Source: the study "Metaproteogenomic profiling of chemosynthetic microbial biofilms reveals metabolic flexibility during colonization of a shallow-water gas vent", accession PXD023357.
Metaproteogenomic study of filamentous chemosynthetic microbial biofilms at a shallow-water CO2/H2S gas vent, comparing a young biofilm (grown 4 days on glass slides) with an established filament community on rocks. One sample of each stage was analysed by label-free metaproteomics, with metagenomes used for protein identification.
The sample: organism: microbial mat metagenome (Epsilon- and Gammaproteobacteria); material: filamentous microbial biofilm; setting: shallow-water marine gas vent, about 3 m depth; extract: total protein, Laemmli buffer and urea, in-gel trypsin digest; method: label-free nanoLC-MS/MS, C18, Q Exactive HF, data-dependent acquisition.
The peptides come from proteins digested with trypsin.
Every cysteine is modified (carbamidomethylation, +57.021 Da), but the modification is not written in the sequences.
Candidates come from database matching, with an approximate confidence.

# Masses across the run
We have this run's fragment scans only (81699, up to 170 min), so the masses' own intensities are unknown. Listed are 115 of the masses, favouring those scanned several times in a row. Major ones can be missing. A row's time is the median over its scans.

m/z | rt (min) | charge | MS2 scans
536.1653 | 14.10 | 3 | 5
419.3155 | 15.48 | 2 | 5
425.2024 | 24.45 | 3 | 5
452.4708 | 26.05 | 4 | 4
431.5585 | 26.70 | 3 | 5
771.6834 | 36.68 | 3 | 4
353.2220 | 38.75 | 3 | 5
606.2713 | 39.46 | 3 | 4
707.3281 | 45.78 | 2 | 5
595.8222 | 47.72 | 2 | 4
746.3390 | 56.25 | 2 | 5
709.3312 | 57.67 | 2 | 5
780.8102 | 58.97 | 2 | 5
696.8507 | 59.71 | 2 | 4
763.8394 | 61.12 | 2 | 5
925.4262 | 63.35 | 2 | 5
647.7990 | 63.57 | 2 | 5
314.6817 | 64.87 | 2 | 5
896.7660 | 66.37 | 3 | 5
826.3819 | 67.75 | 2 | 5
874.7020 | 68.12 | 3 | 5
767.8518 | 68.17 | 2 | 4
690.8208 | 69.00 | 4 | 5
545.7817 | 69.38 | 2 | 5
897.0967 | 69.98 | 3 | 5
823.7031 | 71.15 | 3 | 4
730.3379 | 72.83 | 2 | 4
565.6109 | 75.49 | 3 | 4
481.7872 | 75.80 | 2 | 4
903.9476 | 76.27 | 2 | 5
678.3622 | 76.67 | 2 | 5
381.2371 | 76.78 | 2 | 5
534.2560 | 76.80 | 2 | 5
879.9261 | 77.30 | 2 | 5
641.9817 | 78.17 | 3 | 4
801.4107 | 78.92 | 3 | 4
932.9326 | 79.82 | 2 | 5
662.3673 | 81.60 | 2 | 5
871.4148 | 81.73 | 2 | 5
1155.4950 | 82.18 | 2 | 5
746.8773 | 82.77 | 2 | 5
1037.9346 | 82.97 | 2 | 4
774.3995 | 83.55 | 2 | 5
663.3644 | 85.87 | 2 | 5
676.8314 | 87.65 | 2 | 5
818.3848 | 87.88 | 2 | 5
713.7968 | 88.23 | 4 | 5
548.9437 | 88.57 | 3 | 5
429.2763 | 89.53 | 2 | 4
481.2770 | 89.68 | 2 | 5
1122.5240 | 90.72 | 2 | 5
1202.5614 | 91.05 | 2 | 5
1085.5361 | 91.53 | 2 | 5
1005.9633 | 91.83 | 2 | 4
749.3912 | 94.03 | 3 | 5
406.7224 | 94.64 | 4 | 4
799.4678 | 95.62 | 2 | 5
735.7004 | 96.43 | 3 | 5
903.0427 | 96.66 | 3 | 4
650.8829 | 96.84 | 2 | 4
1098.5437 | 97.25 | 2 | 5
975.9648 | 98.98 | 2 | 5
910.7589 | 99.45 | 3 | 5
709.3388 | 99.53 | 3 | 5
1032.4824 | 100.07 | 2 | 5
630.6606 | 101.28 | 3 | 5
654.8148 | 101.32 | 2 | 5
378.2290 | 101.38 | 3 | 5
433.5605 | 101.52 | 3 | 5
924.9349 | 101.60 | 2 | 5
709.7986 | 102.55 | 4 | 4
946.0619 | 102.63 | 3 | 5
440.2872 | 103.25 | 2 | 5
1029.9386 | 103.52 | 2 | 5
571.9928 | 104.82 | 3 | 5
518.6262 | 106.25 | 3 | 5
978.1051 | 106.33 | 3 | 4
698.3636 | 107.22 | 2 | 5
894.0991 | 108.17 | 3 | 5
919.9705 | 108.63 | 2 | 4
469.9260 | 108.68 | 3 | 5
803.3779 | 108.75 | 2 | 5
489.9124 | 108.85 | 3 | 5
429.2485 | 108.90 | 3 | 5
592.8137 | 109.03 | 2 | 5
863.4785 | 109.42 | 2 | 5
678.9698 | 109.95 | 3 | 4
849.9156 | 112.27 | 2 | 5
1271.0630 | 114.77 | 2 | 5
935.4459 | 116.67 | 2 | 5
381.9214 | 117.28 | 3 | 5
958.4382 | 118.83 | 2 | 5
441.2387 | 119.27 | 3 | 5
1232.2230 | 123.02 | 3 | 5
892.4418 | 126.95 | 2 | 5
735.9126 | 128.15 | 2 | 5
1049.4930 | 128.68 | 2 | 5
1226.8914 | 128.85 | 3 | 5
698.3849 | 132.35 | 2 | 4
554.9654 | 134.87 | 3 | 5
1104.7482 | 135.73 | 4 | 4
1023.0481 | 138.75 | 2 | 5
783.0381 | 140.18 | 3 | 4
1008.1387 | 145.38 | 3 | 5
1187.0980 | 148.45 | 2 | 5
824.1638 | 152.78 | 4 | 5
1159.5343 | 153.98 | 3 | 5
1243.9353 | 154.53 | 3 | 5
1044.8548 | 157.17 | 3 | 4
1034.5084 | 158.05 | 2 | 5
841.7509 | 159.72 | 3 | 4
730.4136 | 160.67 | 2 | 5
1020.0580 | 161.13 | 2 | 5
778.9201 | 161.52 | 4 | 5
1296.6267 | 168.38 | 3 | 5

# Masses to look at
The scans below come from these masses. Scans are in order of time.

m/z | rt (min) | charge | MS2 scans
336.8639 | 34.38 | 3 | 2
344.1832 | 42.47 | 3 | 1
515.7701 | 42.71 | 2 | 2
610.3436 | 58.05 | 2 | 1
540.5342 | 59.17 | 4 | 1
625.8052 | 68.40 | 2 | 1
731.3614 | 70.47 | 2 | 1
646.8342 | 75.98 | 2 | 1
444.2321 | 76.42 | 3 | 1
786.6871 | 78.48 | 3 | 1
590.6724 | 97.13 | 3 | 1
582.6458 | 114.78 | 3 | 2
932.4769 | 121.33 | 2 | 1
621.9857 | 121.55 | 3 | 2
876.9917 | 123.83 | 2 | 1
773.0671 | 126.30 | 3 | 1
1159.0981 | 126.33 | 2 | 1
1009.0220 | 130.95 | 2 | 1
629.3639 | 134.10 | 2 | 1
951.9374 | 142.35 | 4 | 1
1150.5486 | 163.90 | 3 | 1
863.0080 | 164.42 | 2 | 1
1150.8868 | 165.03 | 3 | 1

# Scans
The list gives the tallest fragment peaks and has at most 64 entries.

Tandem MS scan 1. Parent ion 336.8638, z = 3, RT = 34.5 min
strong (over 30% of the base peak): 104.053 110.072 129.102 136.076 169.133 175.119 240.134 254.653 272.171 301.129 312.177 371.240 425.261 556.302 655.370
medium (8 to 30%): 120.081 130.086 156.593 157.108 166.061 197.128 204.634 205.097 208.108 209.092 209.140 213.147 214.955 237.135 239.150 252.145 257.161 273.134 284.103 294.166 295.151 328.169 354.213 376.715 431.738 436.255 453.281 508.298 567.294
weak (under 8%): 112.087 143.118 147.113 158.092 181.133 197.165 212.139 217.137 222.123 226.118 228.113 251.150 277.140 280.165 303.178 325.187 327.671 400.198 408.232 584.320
Top candidate: KQPVMIHR - 0.99
Matched peaks: 104.05 imm M, 110.07 imm H, 112.09 imm R-NH3, 120.08 b2-H2O²⁺, 156.59 y2²⁺, 157.11 y1-H2O, 158.09 y1-NH3, 169.13 internal-PV-CO, 175.12 y1, 197.13 internal-PV, 226.12 internal-QP, 239.15 b2-H2O, 240.13 b2-NH3, 251.15 internal-IH, 257.16 b2, 294.17 y2-H2O, 295.15 y2-NH3, 312.18 y2, 325.19 internal-QPV, 328.17 internal-PVM, 354.21 b3, 376.72 y6²⁺, 408.23 y3-NH3, 425.26 y3, 436.26 b4-NH3, 453.28 b4, 556.30 y4, 567.29 b5-NH3, 584.32 b5, 655.37 y5

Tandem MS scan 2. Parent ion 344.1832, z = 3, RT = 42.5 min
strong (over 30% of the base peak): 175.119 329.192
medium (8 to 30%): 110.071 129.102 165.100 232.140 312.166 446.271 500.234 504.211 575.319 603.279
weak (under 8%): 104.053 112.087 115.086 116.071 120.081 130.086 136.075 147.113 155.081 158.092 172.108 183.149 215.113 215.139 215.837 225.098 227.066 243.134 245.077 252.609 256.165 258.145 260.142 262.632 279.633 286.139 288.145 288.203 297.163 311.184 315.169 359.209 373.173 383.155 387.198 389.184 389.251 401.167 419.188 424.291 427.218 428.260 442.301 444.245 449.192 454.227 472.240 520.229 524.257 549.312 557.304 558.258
Top candidate: MKEDVVPGR - 0.99
Matched peaks: 104.05 imm M, 112.09 imm R-NH3, 155.08 internal-PG, 158.09 y1-NH3, 165.10 y3²⁺, 175.12 y1, 215.11 y2-NH3, 227.07 internal-ED-H2O, 232.14 y2, 245.08 internal-ED, 252.61 b4²⁺, 258.15 internal-KE, 260.14 b2, 311.18 y3-H2O, 312.17 y3-NH3, 329.19 y3, 373.17 internal-KED, 389.18 b3, 428.26 y4, 472.24 internal-KEDV, 504.21 b4, 603.28 b5

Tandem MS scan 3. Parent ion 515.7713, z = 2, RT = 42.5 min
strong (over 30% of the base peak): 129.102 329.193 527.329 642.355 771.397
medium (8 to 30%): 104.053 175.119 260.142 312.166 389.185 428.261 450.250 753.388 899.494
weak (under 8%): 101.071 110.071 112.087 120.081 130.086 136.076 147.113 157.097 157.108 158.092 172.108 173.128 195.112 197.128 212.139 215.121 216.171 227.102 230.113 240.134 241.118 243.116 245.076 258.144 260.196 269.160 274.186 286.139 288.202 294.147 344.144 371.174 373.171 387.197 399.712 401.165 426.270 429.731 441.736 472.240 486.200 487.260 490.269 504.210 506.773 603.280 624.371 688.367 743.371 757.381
Same neutral mass as scan 2, in a different charge state and at about the same time. Shared peaks include scan 2's b2, b3, b4, b5, y1, y3 and y4.
Top candidate: MKEDVVPGR - 0.99
Matched peaks: 104.05 imm M, 112.09 imm R-NH3, 157.11 y1-H2O, 158.09 y1-NH3, 175.12 y1, 197.13 internal-VP, 240.13 internal-KE-H2O, 243.12 b2-NH3, 245.08 internal-ED, 258.14 internal-KE, 260.14 b2, 312.17 y3-NH3, 329.19 y3, 344.14 internal-EDV, 371.17 b3-H2O, 373.17 internal-KED, 389.19 b3, 428.26 y4, 441.74 y8-NH3²⁺, 450.25 y8²⁺, 472.24 internal-KEDV, 486.20 b4-H2O, 504.21 b4, 527.33 y5, 603.28 b5, 642.36 y6, 753.39 y7-H2O, 771.40 y7, 899.49 y8

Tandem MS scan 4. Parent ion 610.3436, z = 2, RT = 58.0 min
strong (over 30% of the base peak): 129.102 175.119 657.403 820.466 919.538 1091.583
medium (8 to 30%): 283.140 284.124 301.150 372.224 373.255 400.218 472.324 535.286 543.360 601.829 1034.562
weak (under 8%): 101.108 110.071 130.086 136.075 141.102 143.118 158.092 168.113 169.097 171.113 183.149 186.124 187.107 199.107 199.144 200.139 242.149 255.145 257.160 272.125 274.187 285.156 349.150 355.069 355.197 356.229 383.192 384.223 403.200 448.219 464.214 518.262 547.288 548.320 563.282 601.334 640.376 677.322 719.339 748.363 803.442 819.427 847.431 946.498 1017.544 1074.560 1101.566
Top candidate: KGDVYNAVVVR - 0.99
Matched peaks: 101.11 a1, 136.08 imm Y, 143.12 internal-AV-CO, 158.09 y1-NH3, 168.11 b2-H2O, 169.10 b2-NH3, 171.11 internal-AV, 175.12 y1, 186.12 b2, 199.14 internal-VV, 257.16 y2-NH3, 272.13 internal-GDV, 274.19 y2, 283.14 b3-H2O, 284.12 b3-NH3, 285.16 internal-NAV, 301.15 b3, 349.15 internal-YNA, 356.23 y3-NH3, 372.22 a4, 373.26 y3, 383.19 b4-NH3, 384.22 internal-NAVV, 400.22 b4, 448.22 internal-VYNA, 472.32 y4, 535.29 a5, 543.36 y5, 563.28 b5, 601.33 p-H2O²⁺, 601.83 p-NH3²⁺, 640.38 y6-NH3, 657.40 y6, 677.32 b6, 748.36 b7, 803.44 y7-NH3, 820.47 y7, 847.43 b8, 919.54 y8, 946.50 b9, 1017.54 y9-NH3, 1034.56 y9, 1074.56 y10-NH3, 1091.58 y10

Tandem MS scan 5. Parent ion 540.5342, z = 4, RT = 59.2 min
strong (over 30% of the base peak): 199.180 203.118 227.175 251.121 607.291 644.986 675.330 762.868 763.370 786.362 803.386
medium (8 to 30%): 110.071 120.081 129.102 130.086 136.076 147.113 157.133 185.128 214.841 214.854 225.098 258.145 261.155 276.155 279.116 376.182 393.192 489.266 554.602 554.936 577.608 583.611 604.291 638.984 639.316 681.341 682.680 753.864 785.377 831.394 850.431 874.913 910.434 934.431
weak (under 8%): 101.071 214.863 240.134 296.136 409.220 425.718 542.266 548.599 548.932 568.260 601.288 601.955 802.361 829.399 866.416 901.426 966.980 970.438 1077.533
Top candidate: IILASHYERPEPGKYEEK - 0.99
Matched peaks: 110.07 imm H, 129.10 y1-H2O, 130.09 y1-NH3, 136.08 imm Y, 147.11 y1, 157.13 internal-LA-CO, 185.13 internal-LA, 199.18 a2, 225.10 internal-SH, 227.18 b2, 258.15 y2-H2O, 276.16 y2, 296.14 internal-ASH, 409.22 internal-LASH, 425.72 y7²⁺, 554.60 y13³⁺, 554.94 y13³⁺ iso1, 568.26 y4, 583.61 y14³⁺, 607.29 y15³⁺, 644.99 y16³⁺, 681.34 y11²⁺, 682.68 y17³⁺, 753.86 y12-H2O²⁺, 762.87 y12²⁺, 763.37 y12²⁺ iso1, 831.39 y13²⁺, 850.43 y7, 874.91 y14²⁺, 901.43 y15-H2O²⁺, 910.43 y15²⁺, 966.98 y16²⁺

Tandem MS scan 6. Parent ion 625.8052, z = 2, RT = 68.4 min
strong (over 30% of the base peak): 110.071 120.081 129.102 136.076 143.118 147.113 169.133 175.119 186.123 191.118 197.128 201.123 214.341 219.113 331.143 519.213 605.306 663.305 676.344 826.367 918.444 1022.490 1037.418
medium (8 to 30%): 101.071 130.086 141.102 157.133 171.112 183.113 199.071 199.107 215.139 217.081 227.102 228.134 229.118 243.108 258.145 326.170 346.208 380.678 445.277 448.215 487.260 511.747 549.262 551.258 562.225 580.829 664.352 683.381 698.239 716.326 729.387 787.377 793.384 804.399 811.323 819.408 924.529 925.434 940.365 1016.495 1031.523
Top candidate: GIDTAEISM(ox)AAR - 0.80
Matched peaks: 143.12 a2, 171.11 b2, 175.12 y1, 258.15 a3, 487.26 y5-CH4SO, 551.26 y5, 729.39 y7-CH4SO, 787.38 b8, 793.38 y7, 1016.50 y10-CH4SO

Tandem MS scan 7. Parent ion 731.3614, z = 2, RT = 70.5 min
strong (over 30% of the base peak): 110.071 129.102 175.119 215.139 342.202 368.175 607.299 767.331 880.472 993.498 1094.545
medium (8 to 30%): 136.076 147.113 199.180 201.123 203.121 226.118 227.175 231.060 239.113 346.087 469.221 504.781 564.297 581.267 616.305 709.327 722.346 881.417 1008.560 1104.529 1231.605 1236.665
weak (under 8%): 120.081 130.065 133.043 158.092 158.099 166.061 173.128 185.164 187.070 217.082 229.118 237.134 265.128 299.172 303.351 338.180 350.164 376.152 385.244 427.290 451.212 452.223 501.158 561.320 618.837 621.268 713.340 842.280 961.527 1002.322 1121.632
Top candidate: MVHTLLGEENYR - 0.99
Matched peaks: 110.07 imm H, 136.08 imm Y, 158.09 y1-NH3, 175.12 y1, 187.07 internal-GE, 199.18 internal-LL-CO, 203.12 a2, 215.14 internal-TL, 227.18 internal-LL, 237.13 internal-VH, 239.11 internal-HT, 338.18 y2, 350.16 b3-H2O, 368.18 b3, 385.24 internal-TLLG, 451.21 b4-H2O, 452.22 y3, 469.22 b4, 564.30 b5-H2O, 581.27 y4, 607.30 y10-H2O²⁺, 616.31 y10²⁺, 767.33 y6, 993.50 y8, 1094.55 y9, 1231.61 y10

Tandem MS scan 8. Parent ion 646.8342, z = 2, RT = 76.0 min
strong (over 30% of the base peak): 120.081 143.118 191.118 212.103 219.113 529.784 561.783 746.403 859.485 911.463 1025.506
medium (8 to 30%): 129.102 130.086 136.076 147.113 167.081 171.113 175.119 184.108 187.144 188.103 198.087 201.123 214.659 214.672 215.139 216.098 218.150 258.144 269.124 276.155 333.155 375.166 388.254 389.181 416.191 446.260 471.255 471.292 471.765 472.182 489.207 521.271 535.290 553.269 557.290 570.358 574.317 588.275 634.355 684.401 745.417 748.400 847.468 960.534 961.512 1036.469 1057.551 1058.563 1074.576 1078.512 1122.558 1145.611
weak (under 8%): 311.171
Top candidate: AVPNYNVM(ox)GIAK - 0.99
Matched peaks: 129.10 y1-H2O, 130.09 y1-NH3, 136.08 imm Y, 143.12 a2, 147.11 y1, 171.11 b2, 201.12 y2-NH3, 218.15 y2, 311.17 internal-VPN, 375.17 internal-PNY, 388.25 y4, 471.29 y5-CH4SO, 489.21 internal-PNYN, 529.78 y10-CH4SO²⁺, 535.29 y5, 553.27 y10-NH3²⁺, 561.78 y10²⁺, 570.36 y6-CH4SO, 588.28 internal-PNYNV, 634.36 y6, 684.40 y7-CH4SO, 748.40 y7, 847.47 y8-CH4SO, 911.46 y8, 961.51 y9-CH4SO, 1025.51 y9, 1058.56 y10-CH4SO, 1122.56 y10

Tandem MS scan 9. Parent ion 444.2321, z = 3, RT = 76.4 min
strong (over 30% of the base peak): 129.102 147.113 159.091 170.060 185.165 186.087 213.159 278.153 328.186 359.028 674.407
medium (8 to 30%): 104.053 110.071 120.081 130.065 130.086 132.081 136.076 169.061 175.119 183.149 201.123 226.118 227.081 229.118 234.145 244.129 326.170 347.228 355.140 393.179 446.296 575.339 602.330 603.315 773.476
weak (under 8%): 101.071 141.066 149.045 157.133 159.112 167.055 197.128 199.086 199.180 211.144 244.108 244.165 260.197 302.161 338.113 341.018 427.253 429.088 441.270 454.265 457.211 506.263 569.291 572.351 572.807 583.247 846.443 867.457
Top candidate: WGQIDKPIDMK - 0.99
Matched peaks: 101.07 imm Q, 104.05 imm M, 129.10 y1-H2O, 130.09 y1-NH3, 147.11 y1, 159.09 imm W, 244.11 b2, 278.15 y2, 302.16 y5²⁺, 326.17 internal-PID, 355.14 b3-NH3, 393.18 y3, 454.27 internal-IDKP, 457.21 internal-PIDM, 506.26 y4, 572.81 y10²⁺, 583.25 b5-NH3, 603.32 y5, 846.44 y7

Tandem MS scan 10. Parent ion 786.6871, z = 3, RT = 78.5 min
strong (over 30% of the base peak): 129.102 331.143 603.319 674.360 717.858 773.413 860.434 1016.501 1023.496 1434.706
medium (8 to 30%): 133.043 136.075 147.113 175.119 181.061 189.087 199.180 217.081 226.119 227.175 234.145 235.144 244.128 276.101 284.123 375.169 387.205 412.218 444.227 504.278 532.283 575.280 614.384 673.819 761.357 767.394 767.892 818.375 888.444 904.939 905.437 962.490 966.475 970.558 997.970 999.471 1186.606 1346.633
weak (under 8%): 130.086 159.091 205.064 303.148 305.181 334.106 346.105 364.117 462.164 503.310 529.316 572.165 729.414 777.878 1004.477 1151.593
Top candidate: DTM(ox)GEM(ox)QVPADKYWAAQTQR - 0.99
Matched peaks: 136.08 imm Y, 159.09 imm W, 175.12 y1, 189.09 a2, 217.08 b2, 284.12 internal-PAD, 334.11 internal-M(ox)GE, 346.11 b3-H2O, 364.12 b3, 375.17 internal-M(ox)QV, 412.22 internal-PADK, 462.16 internal-GEM(ox)Q, 532.28 y4, 575.28 internal-PADKY, 603.32 y5, 674.36 y6, 717.86 y12²⁺, 761.36 internal-PADKYW, 767.39 y13²⁺, 767.89 y13²⁺ iso1, 860.43 y7, 904.94 y15²⁺, 905.44 y15²⁺ iso1, 997.97 y17²⁺, 1023.50 y8, 1151.59 y9, 1434.71 y12

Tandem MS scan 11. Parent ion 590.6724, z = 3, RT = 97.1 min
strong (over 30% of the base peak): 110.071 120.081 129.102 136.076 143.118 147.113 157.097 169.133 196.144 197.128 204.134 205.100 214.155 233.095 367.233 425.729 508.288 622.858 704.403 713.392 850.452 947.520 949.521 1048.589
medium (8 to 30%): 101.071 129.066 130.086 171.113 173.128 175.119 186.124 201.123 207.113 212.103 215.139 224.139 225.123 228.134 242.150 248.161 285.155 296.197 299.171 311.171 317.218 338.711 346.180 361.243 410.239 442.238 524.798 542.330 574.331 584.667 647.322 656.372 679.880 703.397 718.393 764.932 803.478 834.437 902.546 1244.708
Top candidate: QIGINPVVVHGGGPQIGK - 0.99
Matched peaks: 101.07 a1, 110.07 imm H, 129.10 y1-H2O, 130.09 y1-NH3, 143.12 internal-IG-CO, 147.11 y1, 169.13 internal-PV-CO, 171.11 internal-IG, 186.12 y2-H2O, 197.13 internal-PV, 204.13 y2, 212.10 internal-NP, 214.16 a2, 224.14 b2-H2O, 225.12 b2-NH3, 228.13 internal-IN, 242.15 b2, 285.16 internal-GIN, 296.20 internal-PVV, 299.17 b3, 311.17 internal-NPV, 317.22 y3, 410.24 internal-NPVV, 425.73 y9²⁺, 508.29 b5-H2O, 524.80 y11²⁺, 542.33 y5, 574.33 y12²⁺, 584.67 p-H2O³⁺, 622.86 y13²⁺, 656.37 y7, 679.88 y14²⁺, 704.40 b7-H2O, 713.39 y8, 718.39 b15-H2O²⁺, 764.93 y16²⁺, 803.48 b8-H2O, 850.45 y9, 902.55 b9-H2O, 949.52 y10, 1048.59 y11, 1244.71 y13

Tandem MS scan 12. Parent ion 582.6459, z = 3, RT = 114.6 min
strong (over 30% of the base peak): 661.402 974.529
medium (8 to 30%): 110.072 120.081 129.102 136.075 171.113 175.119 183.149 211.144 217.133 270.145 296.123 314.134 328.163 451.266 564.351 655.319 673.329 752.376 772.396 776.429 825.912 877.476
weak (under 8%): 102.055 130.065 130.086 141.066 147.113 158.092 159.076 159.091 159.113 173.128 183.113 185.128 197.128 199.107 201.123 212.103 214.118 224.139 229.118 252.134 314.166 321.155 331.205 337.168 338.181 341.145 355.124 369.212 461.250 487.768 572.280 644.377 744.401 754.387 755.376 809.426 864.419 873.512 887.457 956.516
Top candidate: no confident match

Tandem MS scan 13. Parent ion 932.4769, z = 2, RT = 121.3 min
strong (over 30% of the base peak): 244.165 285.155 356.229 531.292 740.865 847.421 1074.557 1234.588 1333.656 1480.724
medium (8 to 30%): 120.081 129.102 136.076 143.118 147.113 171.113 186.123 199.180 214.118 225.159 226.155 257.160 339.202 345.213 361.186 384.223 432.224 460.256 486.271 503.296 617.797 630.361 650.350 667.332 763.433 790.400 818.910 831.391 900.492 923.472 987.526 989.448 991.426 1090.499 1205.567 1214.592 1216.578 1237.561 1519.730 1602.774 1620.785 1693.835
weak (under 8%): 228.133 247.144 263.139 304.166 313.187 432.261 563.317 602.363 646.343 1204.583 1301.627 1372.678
Top candidate: AVGGVFVCSSHLSAFTPK - 0.99
Matched peaks: 120.08 imm F, 129.10 y1-H2O, 143.12 a2, 147.11 y1, 171.11 b2, 214.12 internal-VGG, 226.16 y2-H2O, 228.13 b3, 244.17 y2, 247.14 internal-VF, 257.16 a4, 285.16 b4, 304.17 internal-GVF, 313.19 internal-VGGV, 345.21 y3, 356.23 a5, 361.19 internal-GGVF, 384.22 b5, 503.30 a6, 531.29 b6, 563.32 y5, 602.36 a7, 617.80 y11²⁺, 630.36 b7, 650.35 y6, 667.33 y12²⁺, 740.87 y13²⁺, 763.43 y7, 818.91 y15²⁺, 847.42 y16²⁺, 900.49 y8, 923.47 p-H2O²⁺, 987.53 y9, 1074.56 y10, 1214.59 b12, 1216.58 y11-H2O, 1234.59 y11, 1301.63 b13, 1333.66 y12, 1372.68 b14, 1480.72 y13, 1519.73 b15, 1602.77 b16-H2O, 1620.79 b16, 1693.84 y16

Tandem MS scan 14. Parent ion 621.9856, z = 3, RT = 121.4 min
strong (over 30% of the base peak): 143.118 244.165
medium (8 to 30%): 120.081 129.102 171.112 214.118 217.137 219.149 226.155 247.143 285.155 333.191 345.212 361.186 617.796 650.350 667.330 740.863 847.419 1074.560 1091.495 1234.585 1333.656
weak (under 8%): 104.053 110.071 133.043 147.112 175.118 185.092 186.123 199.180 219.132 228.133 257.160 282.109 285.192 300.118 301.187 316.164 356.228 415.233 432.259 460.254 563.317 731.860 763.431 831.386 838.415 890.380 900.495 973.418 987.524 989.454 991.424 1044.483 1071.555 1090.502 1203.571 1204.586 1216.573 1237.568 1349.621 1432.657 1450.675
The same neutral mass as scan 13, in a different charge state and at about the same time. The peaks in common include that scan's y9, y10, y11, y11²⁺, y12, y12²⁺, y13²⁺ and y16²⁺.
Top candidate: AVGGVFVCSSHLSAFTPK - 0.99
Matched peaks: 110.07 imm H, 120.08 imm F, 129.10 y1-H2O, 133.04 imm C(cam), 143.12 a2, 147.11 y1, 171.11 b2, 214.12 internal-VGG, 219.15 internal-VF-CO, 226.16 y2-H2O, 228.13 b3, 244.17 y2, 247.14 internal-VF, 257.16 a4, 285.16 b4, 345.21 y3, 361.19 internal-GGVF, 563.32 y5, 617.80 y11²⁺, 650.35 y6, 667.33 y12²⁺, 731.86 y13-H2O²⁺, 740.86 y13²⁺, 763.43 y7, 838.42 y16-H2O²⁺, 847.42 y16²⁺, 900.50 y8, 987.52 y9, 1074.56 y10, 1216.57 y11-H2O, 1234.59 y11, 1333.66 y12

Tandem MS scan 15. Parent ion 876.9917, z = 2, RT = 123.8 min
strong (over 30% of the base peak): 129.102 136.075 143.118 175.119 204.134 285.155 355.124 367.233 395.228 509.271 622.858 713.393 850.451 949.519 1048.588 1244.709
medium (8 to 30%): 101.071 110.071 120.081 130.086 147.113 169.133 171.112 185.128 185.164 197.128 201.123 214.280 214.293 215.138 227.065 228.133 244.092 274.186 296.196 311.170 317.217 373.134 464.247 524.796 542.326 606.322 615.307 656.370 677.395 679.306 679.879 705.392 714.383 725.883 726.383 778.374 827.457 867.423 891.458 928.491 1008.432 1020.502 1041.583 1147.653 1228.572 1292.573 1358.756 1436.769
Against scan 11, this peptide measures about 17.03 Da lighter. The peaks in common include that scan's y8, y9, y10, y11, y11²⁺, y13, y13²⁺ and y14²⁺.
Top candidate: (pyro)-QIGINPVVVHGGGPQIGK - 0.99
Matched peaks: 101.07 imm Q, 110.07 imm H, 129.10 y1-H2O, 130.09 y1-NH3, 143.12 internal-IG-CO, 147.11 y1, 171.11 internal-IG, 197.13 a2, 204.13 y2, 228.13 internal-IN, 285.16 internal-GIN, 296.20 internal-PVV, 311.17 internal-NPV, 317.22 y3, 367.23 a4, 395.23 b4, 509.27 b5, 524.80 y11²⁺, 542.33 y5, 606.32 b6, 622.86 y13²⁺, 656.37 y7, 677.40 a7, 679.88 y14²⁺, 705.39 b7, 713.39 y8, 850.45 y9, 949.52 y10, 1048.59 y11, 1147.65 y12, 1244.71 y13, 1358.76 y14, 1436.77 b15
Another precursor seems to contribute: EDQLDDEDKEEM(ox)LELVEM(ox)EVR, charge 3, m/z 876.05; its peaks: 175.12 y1, 274.19 y2, 373.13 b3, 679.31 y5, 778.37 y6, 891.46 y7, 1020.50 y8

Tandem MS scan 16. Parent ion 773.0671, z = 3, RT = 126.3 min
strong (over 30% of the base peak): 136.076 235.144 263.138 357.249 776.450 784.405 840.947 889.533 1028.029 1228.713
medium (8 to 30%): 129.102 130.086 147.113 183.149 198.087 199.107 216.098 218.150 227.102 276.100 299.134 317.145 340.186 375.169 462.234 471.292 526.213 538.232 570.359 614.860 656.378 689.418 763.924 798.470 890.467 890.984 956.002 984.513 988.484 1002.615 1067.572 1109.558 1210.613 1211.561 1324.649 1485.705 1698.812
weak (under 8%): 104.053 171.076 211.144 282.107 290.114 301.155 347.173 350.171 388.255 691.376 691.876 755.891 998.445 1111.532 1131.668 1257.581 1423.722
Top candidate: VYSGMVIGESARPGDLDVNPLK - 0.99
Matched peaks: 104.05 imm M, 129.10 y1-H2O, 130.09 y1-NH3, 136.08 imm Y, 147.11 y1, 183.15 internal-PL-CO, 211.14 internal-PL, 235.14 a2, 263.14 b2, 276.10 internal-SGM, 350.17 b3, 357.25 y3, 375.17 internal-SGMV, 471.29 y4, 538.23 b5, 570.36 y5, 691.38 y13²⁺, 691.88 y13²⁺ iso1, 755.89 y14²⁺, 784.41 y15²⁺, 798.47 y7, 840.95 y16²⁺, 956.00 y18²⁺, 984.51 y19²⁺, 1028.03 y20²⁺, 1067.57 y10, 1109.56 y21²⁺

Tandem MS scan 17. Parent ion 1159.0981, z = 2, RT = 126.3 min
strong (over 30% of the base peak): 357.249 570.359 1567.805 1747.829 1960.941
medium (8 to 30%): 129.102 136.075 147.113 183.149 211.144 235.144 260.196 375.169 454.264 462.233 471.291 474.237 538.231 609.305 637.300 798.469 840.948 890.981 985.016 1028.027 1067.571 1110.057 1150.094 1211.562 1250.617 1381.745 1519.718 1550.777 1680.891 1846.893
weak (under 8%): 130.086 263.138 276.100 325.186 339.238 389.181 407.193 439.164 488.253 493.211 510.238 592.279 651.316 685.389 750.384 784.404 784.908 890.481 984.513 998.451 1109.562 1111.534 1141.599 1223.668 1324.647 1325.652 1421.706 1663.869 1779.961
The same neutral mass as scan 16, at another charge and at about the same time. Shared peaks include that scan's y5, y7, y10, y15²⁺, y16²⁺, y19²⁺, y20²⁺ and y21²⁺.
Top candidate: VYSGMVIGESARPGDLDVNPLK - 0.98
Matched peaks: 129.10 y1-H2O, 130.09 y1-NH3, 136.08 imm Y, 147.11 y1, 183.15 internal-PL-CO, 211.14 internal-PL, 235.14 a2, 260.20 y2, 263.14 b2, 276.10 internal-SGM, 325.19 internal-NPL, 339.24 y3-H2O, 357.25 y3, 375.17 internal-SGMV, 389.18 b4-H2O, 407.19 b4, 439.16 internal-YSGM, 454.26 y4-NH3, 471.29 y4, 510.24 a5, 538.23 b5, 570.36 y5, 609.31 a6, 637.30 b6, 685.39 y6, 750.38 b7, 784.40 y15²⁺, 784.91 y15²⁺ iso1, 798.47 y7, 840.95 y16²⁺, 890.48 y17²⁺, 890.98 y17²⁺ iso1, 984.51 y19²⁺, 985.02 y19²⁺ iso1, 1028.03 y20²⁺, 1067.57 y10, 1109.56 y21²⁺, 1110.06 y21²⁺ iso1, 1150.09 p-H2O²⁺, 1223.67 y11, 1250.62 b12, 1381.75 y13, 1519.72 b15, 1550.78 y15-NH3, 1567.81 y15, 1663.87 y16-NH3, 1680.89 y16, 1747.83 b17, 1779.96 y17, 1846.89 b18, 1960.94 b19

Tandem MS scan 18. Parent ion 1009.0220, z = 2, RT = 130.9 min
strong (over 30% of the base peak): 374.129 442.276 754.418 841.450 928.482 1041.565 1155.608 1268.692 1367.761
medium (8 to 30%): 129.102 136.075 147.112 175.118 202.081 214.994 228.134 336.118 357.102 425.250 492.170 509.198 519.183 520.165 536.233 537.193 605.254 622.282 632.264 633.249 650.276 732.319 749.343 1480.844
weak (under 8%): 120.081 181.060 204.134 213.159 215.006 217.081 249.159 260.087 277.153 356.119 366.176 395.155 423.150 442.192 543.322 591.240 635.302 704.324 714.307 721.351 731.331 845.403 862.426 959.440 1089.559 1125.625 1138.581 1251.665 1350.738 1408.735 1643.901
Top candidate: DSGNYIVINISSPNTPGLR - 0.99
Matched peaks: 136.08 imm Y, 175.12 y1, 213.16 internal-IV, 228.13 internal-IN, 249.16 internal-YI-CO, 260.09 b3, 277.15 internal-YI, 356.12 b4-H2O, 357.10 b4-NH3, 374.13 b4, 425.25 y4-NH3, 442.28 y4, 509.20 a5, 519.18 b5-H2O, 520.17 b5-NH3, 537.19 b5, 543.32 y5, 622.28 a6, 632.26 b6-H2O, 633.25 b6-NH3, 650.28 b6, 721.35 a7, 731.33 b7-H2O, 732.32 b7-NH3, 749.34 b7, 754.42 y7, 841.45 y8, 845.40 b8-NH3, 862.43 b8, 928.48 y9, 959.44 b9-NH3, 1041.57 y10, 1089.56 b10, 1138.58 y11-NH3, 1155.61 y11, 1251.67 y12-NH3, 1268.69 y12, 1350.74 y13-NH3, 1367.76 y13, 1480.84 y14, 1643.90 y15

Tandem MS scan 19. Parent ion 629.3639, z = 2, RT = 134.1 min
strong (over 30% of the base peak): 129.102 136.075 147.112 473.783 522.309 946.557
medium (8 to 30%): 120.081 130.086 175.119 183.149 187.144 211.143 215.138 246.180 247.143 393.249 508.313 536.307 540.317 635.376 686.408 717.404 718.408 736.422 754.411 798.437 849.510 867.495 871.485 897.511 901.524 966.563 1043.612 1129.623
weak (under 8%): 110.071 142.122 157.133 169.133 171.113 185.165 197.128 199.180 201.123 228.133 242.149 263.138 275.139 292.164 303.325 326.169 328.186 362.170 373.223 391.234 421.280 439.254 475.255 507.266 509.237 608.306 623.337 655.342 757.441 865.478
Top candidate: KYVLVDFFVK - 0.99
Matched peaks: 120.08 imm F, 129.10 y1-H2O, 130.09 y1-NH3, 136.08 imm Y, 147.11 y1, 246.18 y2, 275.14 b2-NH3, 292.16 b2, 328.19 internal-LVD, 362.17 internal-VDF, 373.22 b3-H2O, 391.23 b3, 393.25 y3, 475.26 internal-LVDF, 509.24 internal-VDFF, 522.31 y4-H2O, 540.32 y4, 655.34 y5, 718.41 b6, 754.41 y6, 865.48 b7, 867.50 y7, 966.56 y8, 1129.62 y9

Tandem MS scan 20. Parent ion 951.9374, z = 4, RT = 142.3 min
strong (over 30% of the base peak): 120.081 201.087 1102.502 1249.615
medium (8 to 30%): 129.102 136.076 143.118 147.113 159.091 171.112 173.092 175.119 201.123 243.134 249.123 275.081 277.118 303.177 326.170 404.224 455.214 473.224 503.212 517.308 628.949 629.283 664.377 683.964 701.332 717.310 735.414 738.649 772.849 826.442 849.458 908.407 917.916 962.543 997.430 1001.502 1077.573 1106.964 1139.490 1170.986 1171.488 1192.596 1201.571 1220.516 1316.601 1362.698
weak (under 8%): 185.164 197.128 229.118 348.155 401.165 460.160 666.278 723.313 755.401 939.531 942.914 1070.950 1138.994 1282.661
Top candidate: AEFEGN(deam)VSFDECSKEEYIKQMDDLLASHGVLDK - 0.40 or AEFEGNVSFDECSKEEYIKQ(deam)MDDLLASHGVLDK - 0.10
The fragments leave the site open.
Matched peaks (best match): 120.08 imm F, 129.10 y1-H2O, 136.08 imm Y, 147.11 y1, 173.09 a2, 201.09 b2, 348.16 b3, 755.40 y7, 826.44 y8, 939.53 y9, 1282.66 y12

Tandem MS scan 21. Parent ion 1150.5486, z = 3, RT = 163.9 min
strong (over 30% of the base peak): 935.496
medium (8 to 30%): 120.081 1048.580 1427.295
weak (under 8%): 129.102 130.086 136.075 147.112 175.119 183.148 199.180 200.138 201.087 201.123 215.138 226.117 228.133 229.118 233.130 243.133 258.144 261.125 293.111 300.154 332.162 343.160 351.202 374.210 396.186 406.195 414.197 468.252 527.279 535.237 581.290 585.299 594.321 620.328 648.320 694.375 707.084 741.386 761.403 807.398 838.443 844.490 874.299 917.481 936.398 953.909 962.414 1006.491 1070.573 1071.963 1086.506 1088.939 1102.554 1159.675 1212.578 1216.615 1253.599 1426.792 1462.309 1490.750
Top candidate: IEYELLDGTMHEETFDFAM(ox)LIPPFSGVGFK - 0.85 or IEYELLDGTM(ox)HEETFDFAMLIPPFSGVGFK - 0.05
The fragments leave the site open.
Matched peaks (best match): 120.08 imm F, 129.10 y1-H2O, 130.09 y1-NH3, 136.08 imm Y, 147.11 y1, 201.12 internal-LD-CO, 215.14 a2, 229.12 internal-LD, 233.13 internal-M(ox)L-CO, 243.13 b2, 261.13 internal-M(ox)L, 293.11 internal-EY, 332.16 internal-AM(ox)L, 351.20 y3, 374.21 internal-M(ox)LI, 406.20 b3, 468.25 y9²⁺, 535.24 b4, 585.30 internal-PPFSGV, 594.32 y6, 620.33 a5, 648.32 b5, 741.39 y7, 761.40 b6, 838.44 y8, 917.48 y9-H2O, 935.50 y9, 962.41 b16²⁺, 1048.58 y10

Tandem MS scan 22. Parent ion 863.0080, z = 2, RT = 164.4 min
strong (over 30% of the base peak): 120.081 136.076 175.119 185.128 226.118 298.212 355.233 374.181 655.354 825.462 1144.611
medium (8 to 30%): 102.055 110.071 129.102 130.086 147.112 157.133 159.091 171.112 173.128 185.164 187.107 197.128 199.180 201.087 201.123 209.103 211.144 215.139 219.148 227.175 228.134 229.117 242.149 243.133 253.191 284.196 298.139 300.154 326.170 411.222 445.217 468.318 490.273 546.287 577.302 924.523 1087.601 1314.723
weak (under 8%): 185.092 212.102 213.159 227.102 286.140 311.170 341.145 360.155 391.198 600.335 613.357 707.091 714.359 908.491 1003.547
Top candidate: IAIIGLGYVGLPLAHAF - 0.99
Matched peaks: 110.07 imm H, 120.08 imm F, 136.08 imm Y, 157.13 a2, 171.11 internal-IG, 185.13 b2, 199.18 internal-II-CO, 209.10 internal-AH, 211.14 internal-LP, 227.18 internal-II, 228.13 internal-GLG, 284.20 internal-IIG, 298.21 b3, 355.23 internal-AIIG, 374.18 y3, 391.20 internal-GLGY, 445.22 y4, 468.32 b5, 490.27 internal-PLAHA, 655.35 y6, 825.46 y8, 924.52 y9, 1087.60 y10, 1144.61 y11, 1314.72 y13

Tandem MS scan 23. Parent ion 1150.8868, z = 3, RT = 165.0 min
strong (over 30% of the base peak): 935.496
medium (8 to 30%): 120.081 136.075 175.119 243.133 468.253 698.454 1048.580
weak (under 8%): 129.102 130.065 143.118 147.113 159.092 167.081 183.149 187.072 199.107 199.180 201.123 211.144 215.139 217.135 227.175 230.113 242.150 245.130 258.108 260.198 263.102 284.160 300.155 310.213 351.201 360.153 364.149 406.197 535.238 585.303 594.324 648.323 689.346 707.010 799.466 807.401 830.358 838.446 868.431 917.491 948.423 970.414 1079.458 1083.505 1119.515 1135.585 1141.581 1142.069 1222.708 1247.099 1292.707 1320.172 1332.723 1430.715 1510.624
Top candidate: IEYELLDGTM(ox)HEETFDFAMLIPPFSGVGFK at M+1 - 0.90
Matched peaks: 120.08 imm F, 129.10 y1-H2O, 136.08 imm Y, 147.11 y1, 183.15 internal-IP-CO, 199.18 internal-LL-CO, 211.14 internal-IP, 215.14 a2, 217.14 internal-ML-CO, 227.18 internal-LL, 243.13 b2, 245.13 internal-ML, 263.10 internal-FD, 351.20 y3, 364.15 internal-TFD, 406.20 b3, 468.25 y9²⁺, 535.24 b4, 585.30 internal-PPFSGV, 594.32 y6, 648.32 b5, 830.36 b14-H2O²⁺, 838.45 y8, 917.49 y9-H2O, 935.50 y9, 970.41 b16²⁺, 1048.58 y10, 1079.46 b18²⁺, 1292.71 y12

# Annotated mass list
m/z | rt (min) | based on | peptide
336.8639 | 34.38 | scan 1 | KQPVMIHR
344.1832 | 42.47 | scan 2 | MKEDVVPGR
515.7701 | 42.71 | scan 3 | MKEDVVPGR
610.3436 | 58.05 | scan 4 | KGDVYNAVVVR
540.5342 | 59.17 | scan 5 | IILASHYERPEPGKYEEK
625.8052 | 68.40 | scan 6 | GIDTAEISM(ox)AAR (uncertain)
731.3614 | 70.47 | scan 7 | MVHTLLGEENYR
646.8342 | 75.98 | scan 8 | AVPNYNVM(ox)GIAK
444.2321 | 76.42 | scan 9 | WGQIDKPIDMK
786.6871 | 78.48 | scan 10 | DTM(ox)GEM(ox)QVPADKYWAAQTQR
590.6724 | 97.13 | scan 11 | QIGINPVVVHGGGPQIGK
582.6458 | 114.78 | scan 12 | unknown
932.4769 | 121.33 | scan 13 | AVGGVFVCSSHLSAFTPK
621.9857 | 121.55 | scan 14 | AVGGVFVCSSHLSAFTPK
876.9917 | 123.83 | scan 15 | (pyro)-QIGINPVVVHGGGPQIGK
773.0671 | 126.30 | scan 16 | VYSGMVIGESARPGDLDVNPLK
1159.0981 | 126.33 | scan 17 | VYSGMVIGESARPGDLDVNPLK
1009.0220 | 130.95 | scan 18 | DSGNYIVINISSPNTPGLR
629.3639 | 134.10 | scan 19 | KYVLVDFFVK
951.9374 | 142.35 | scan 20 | AEFEGN(deam)VSFDECSKEEYIKQMDDLLASHGVLDK (only a guess)
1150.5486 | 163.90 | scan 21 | IEYELLDGTMHEETFDFAM(ox)LIPPFSGVGFK (site uncertain)
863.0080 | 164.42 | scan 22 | IAIIGLGYVGLPLAHAF
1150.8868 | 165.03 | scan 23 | IEYELLDGTM(ox)HEETFDFAMLIPPFSGVGFK at M+1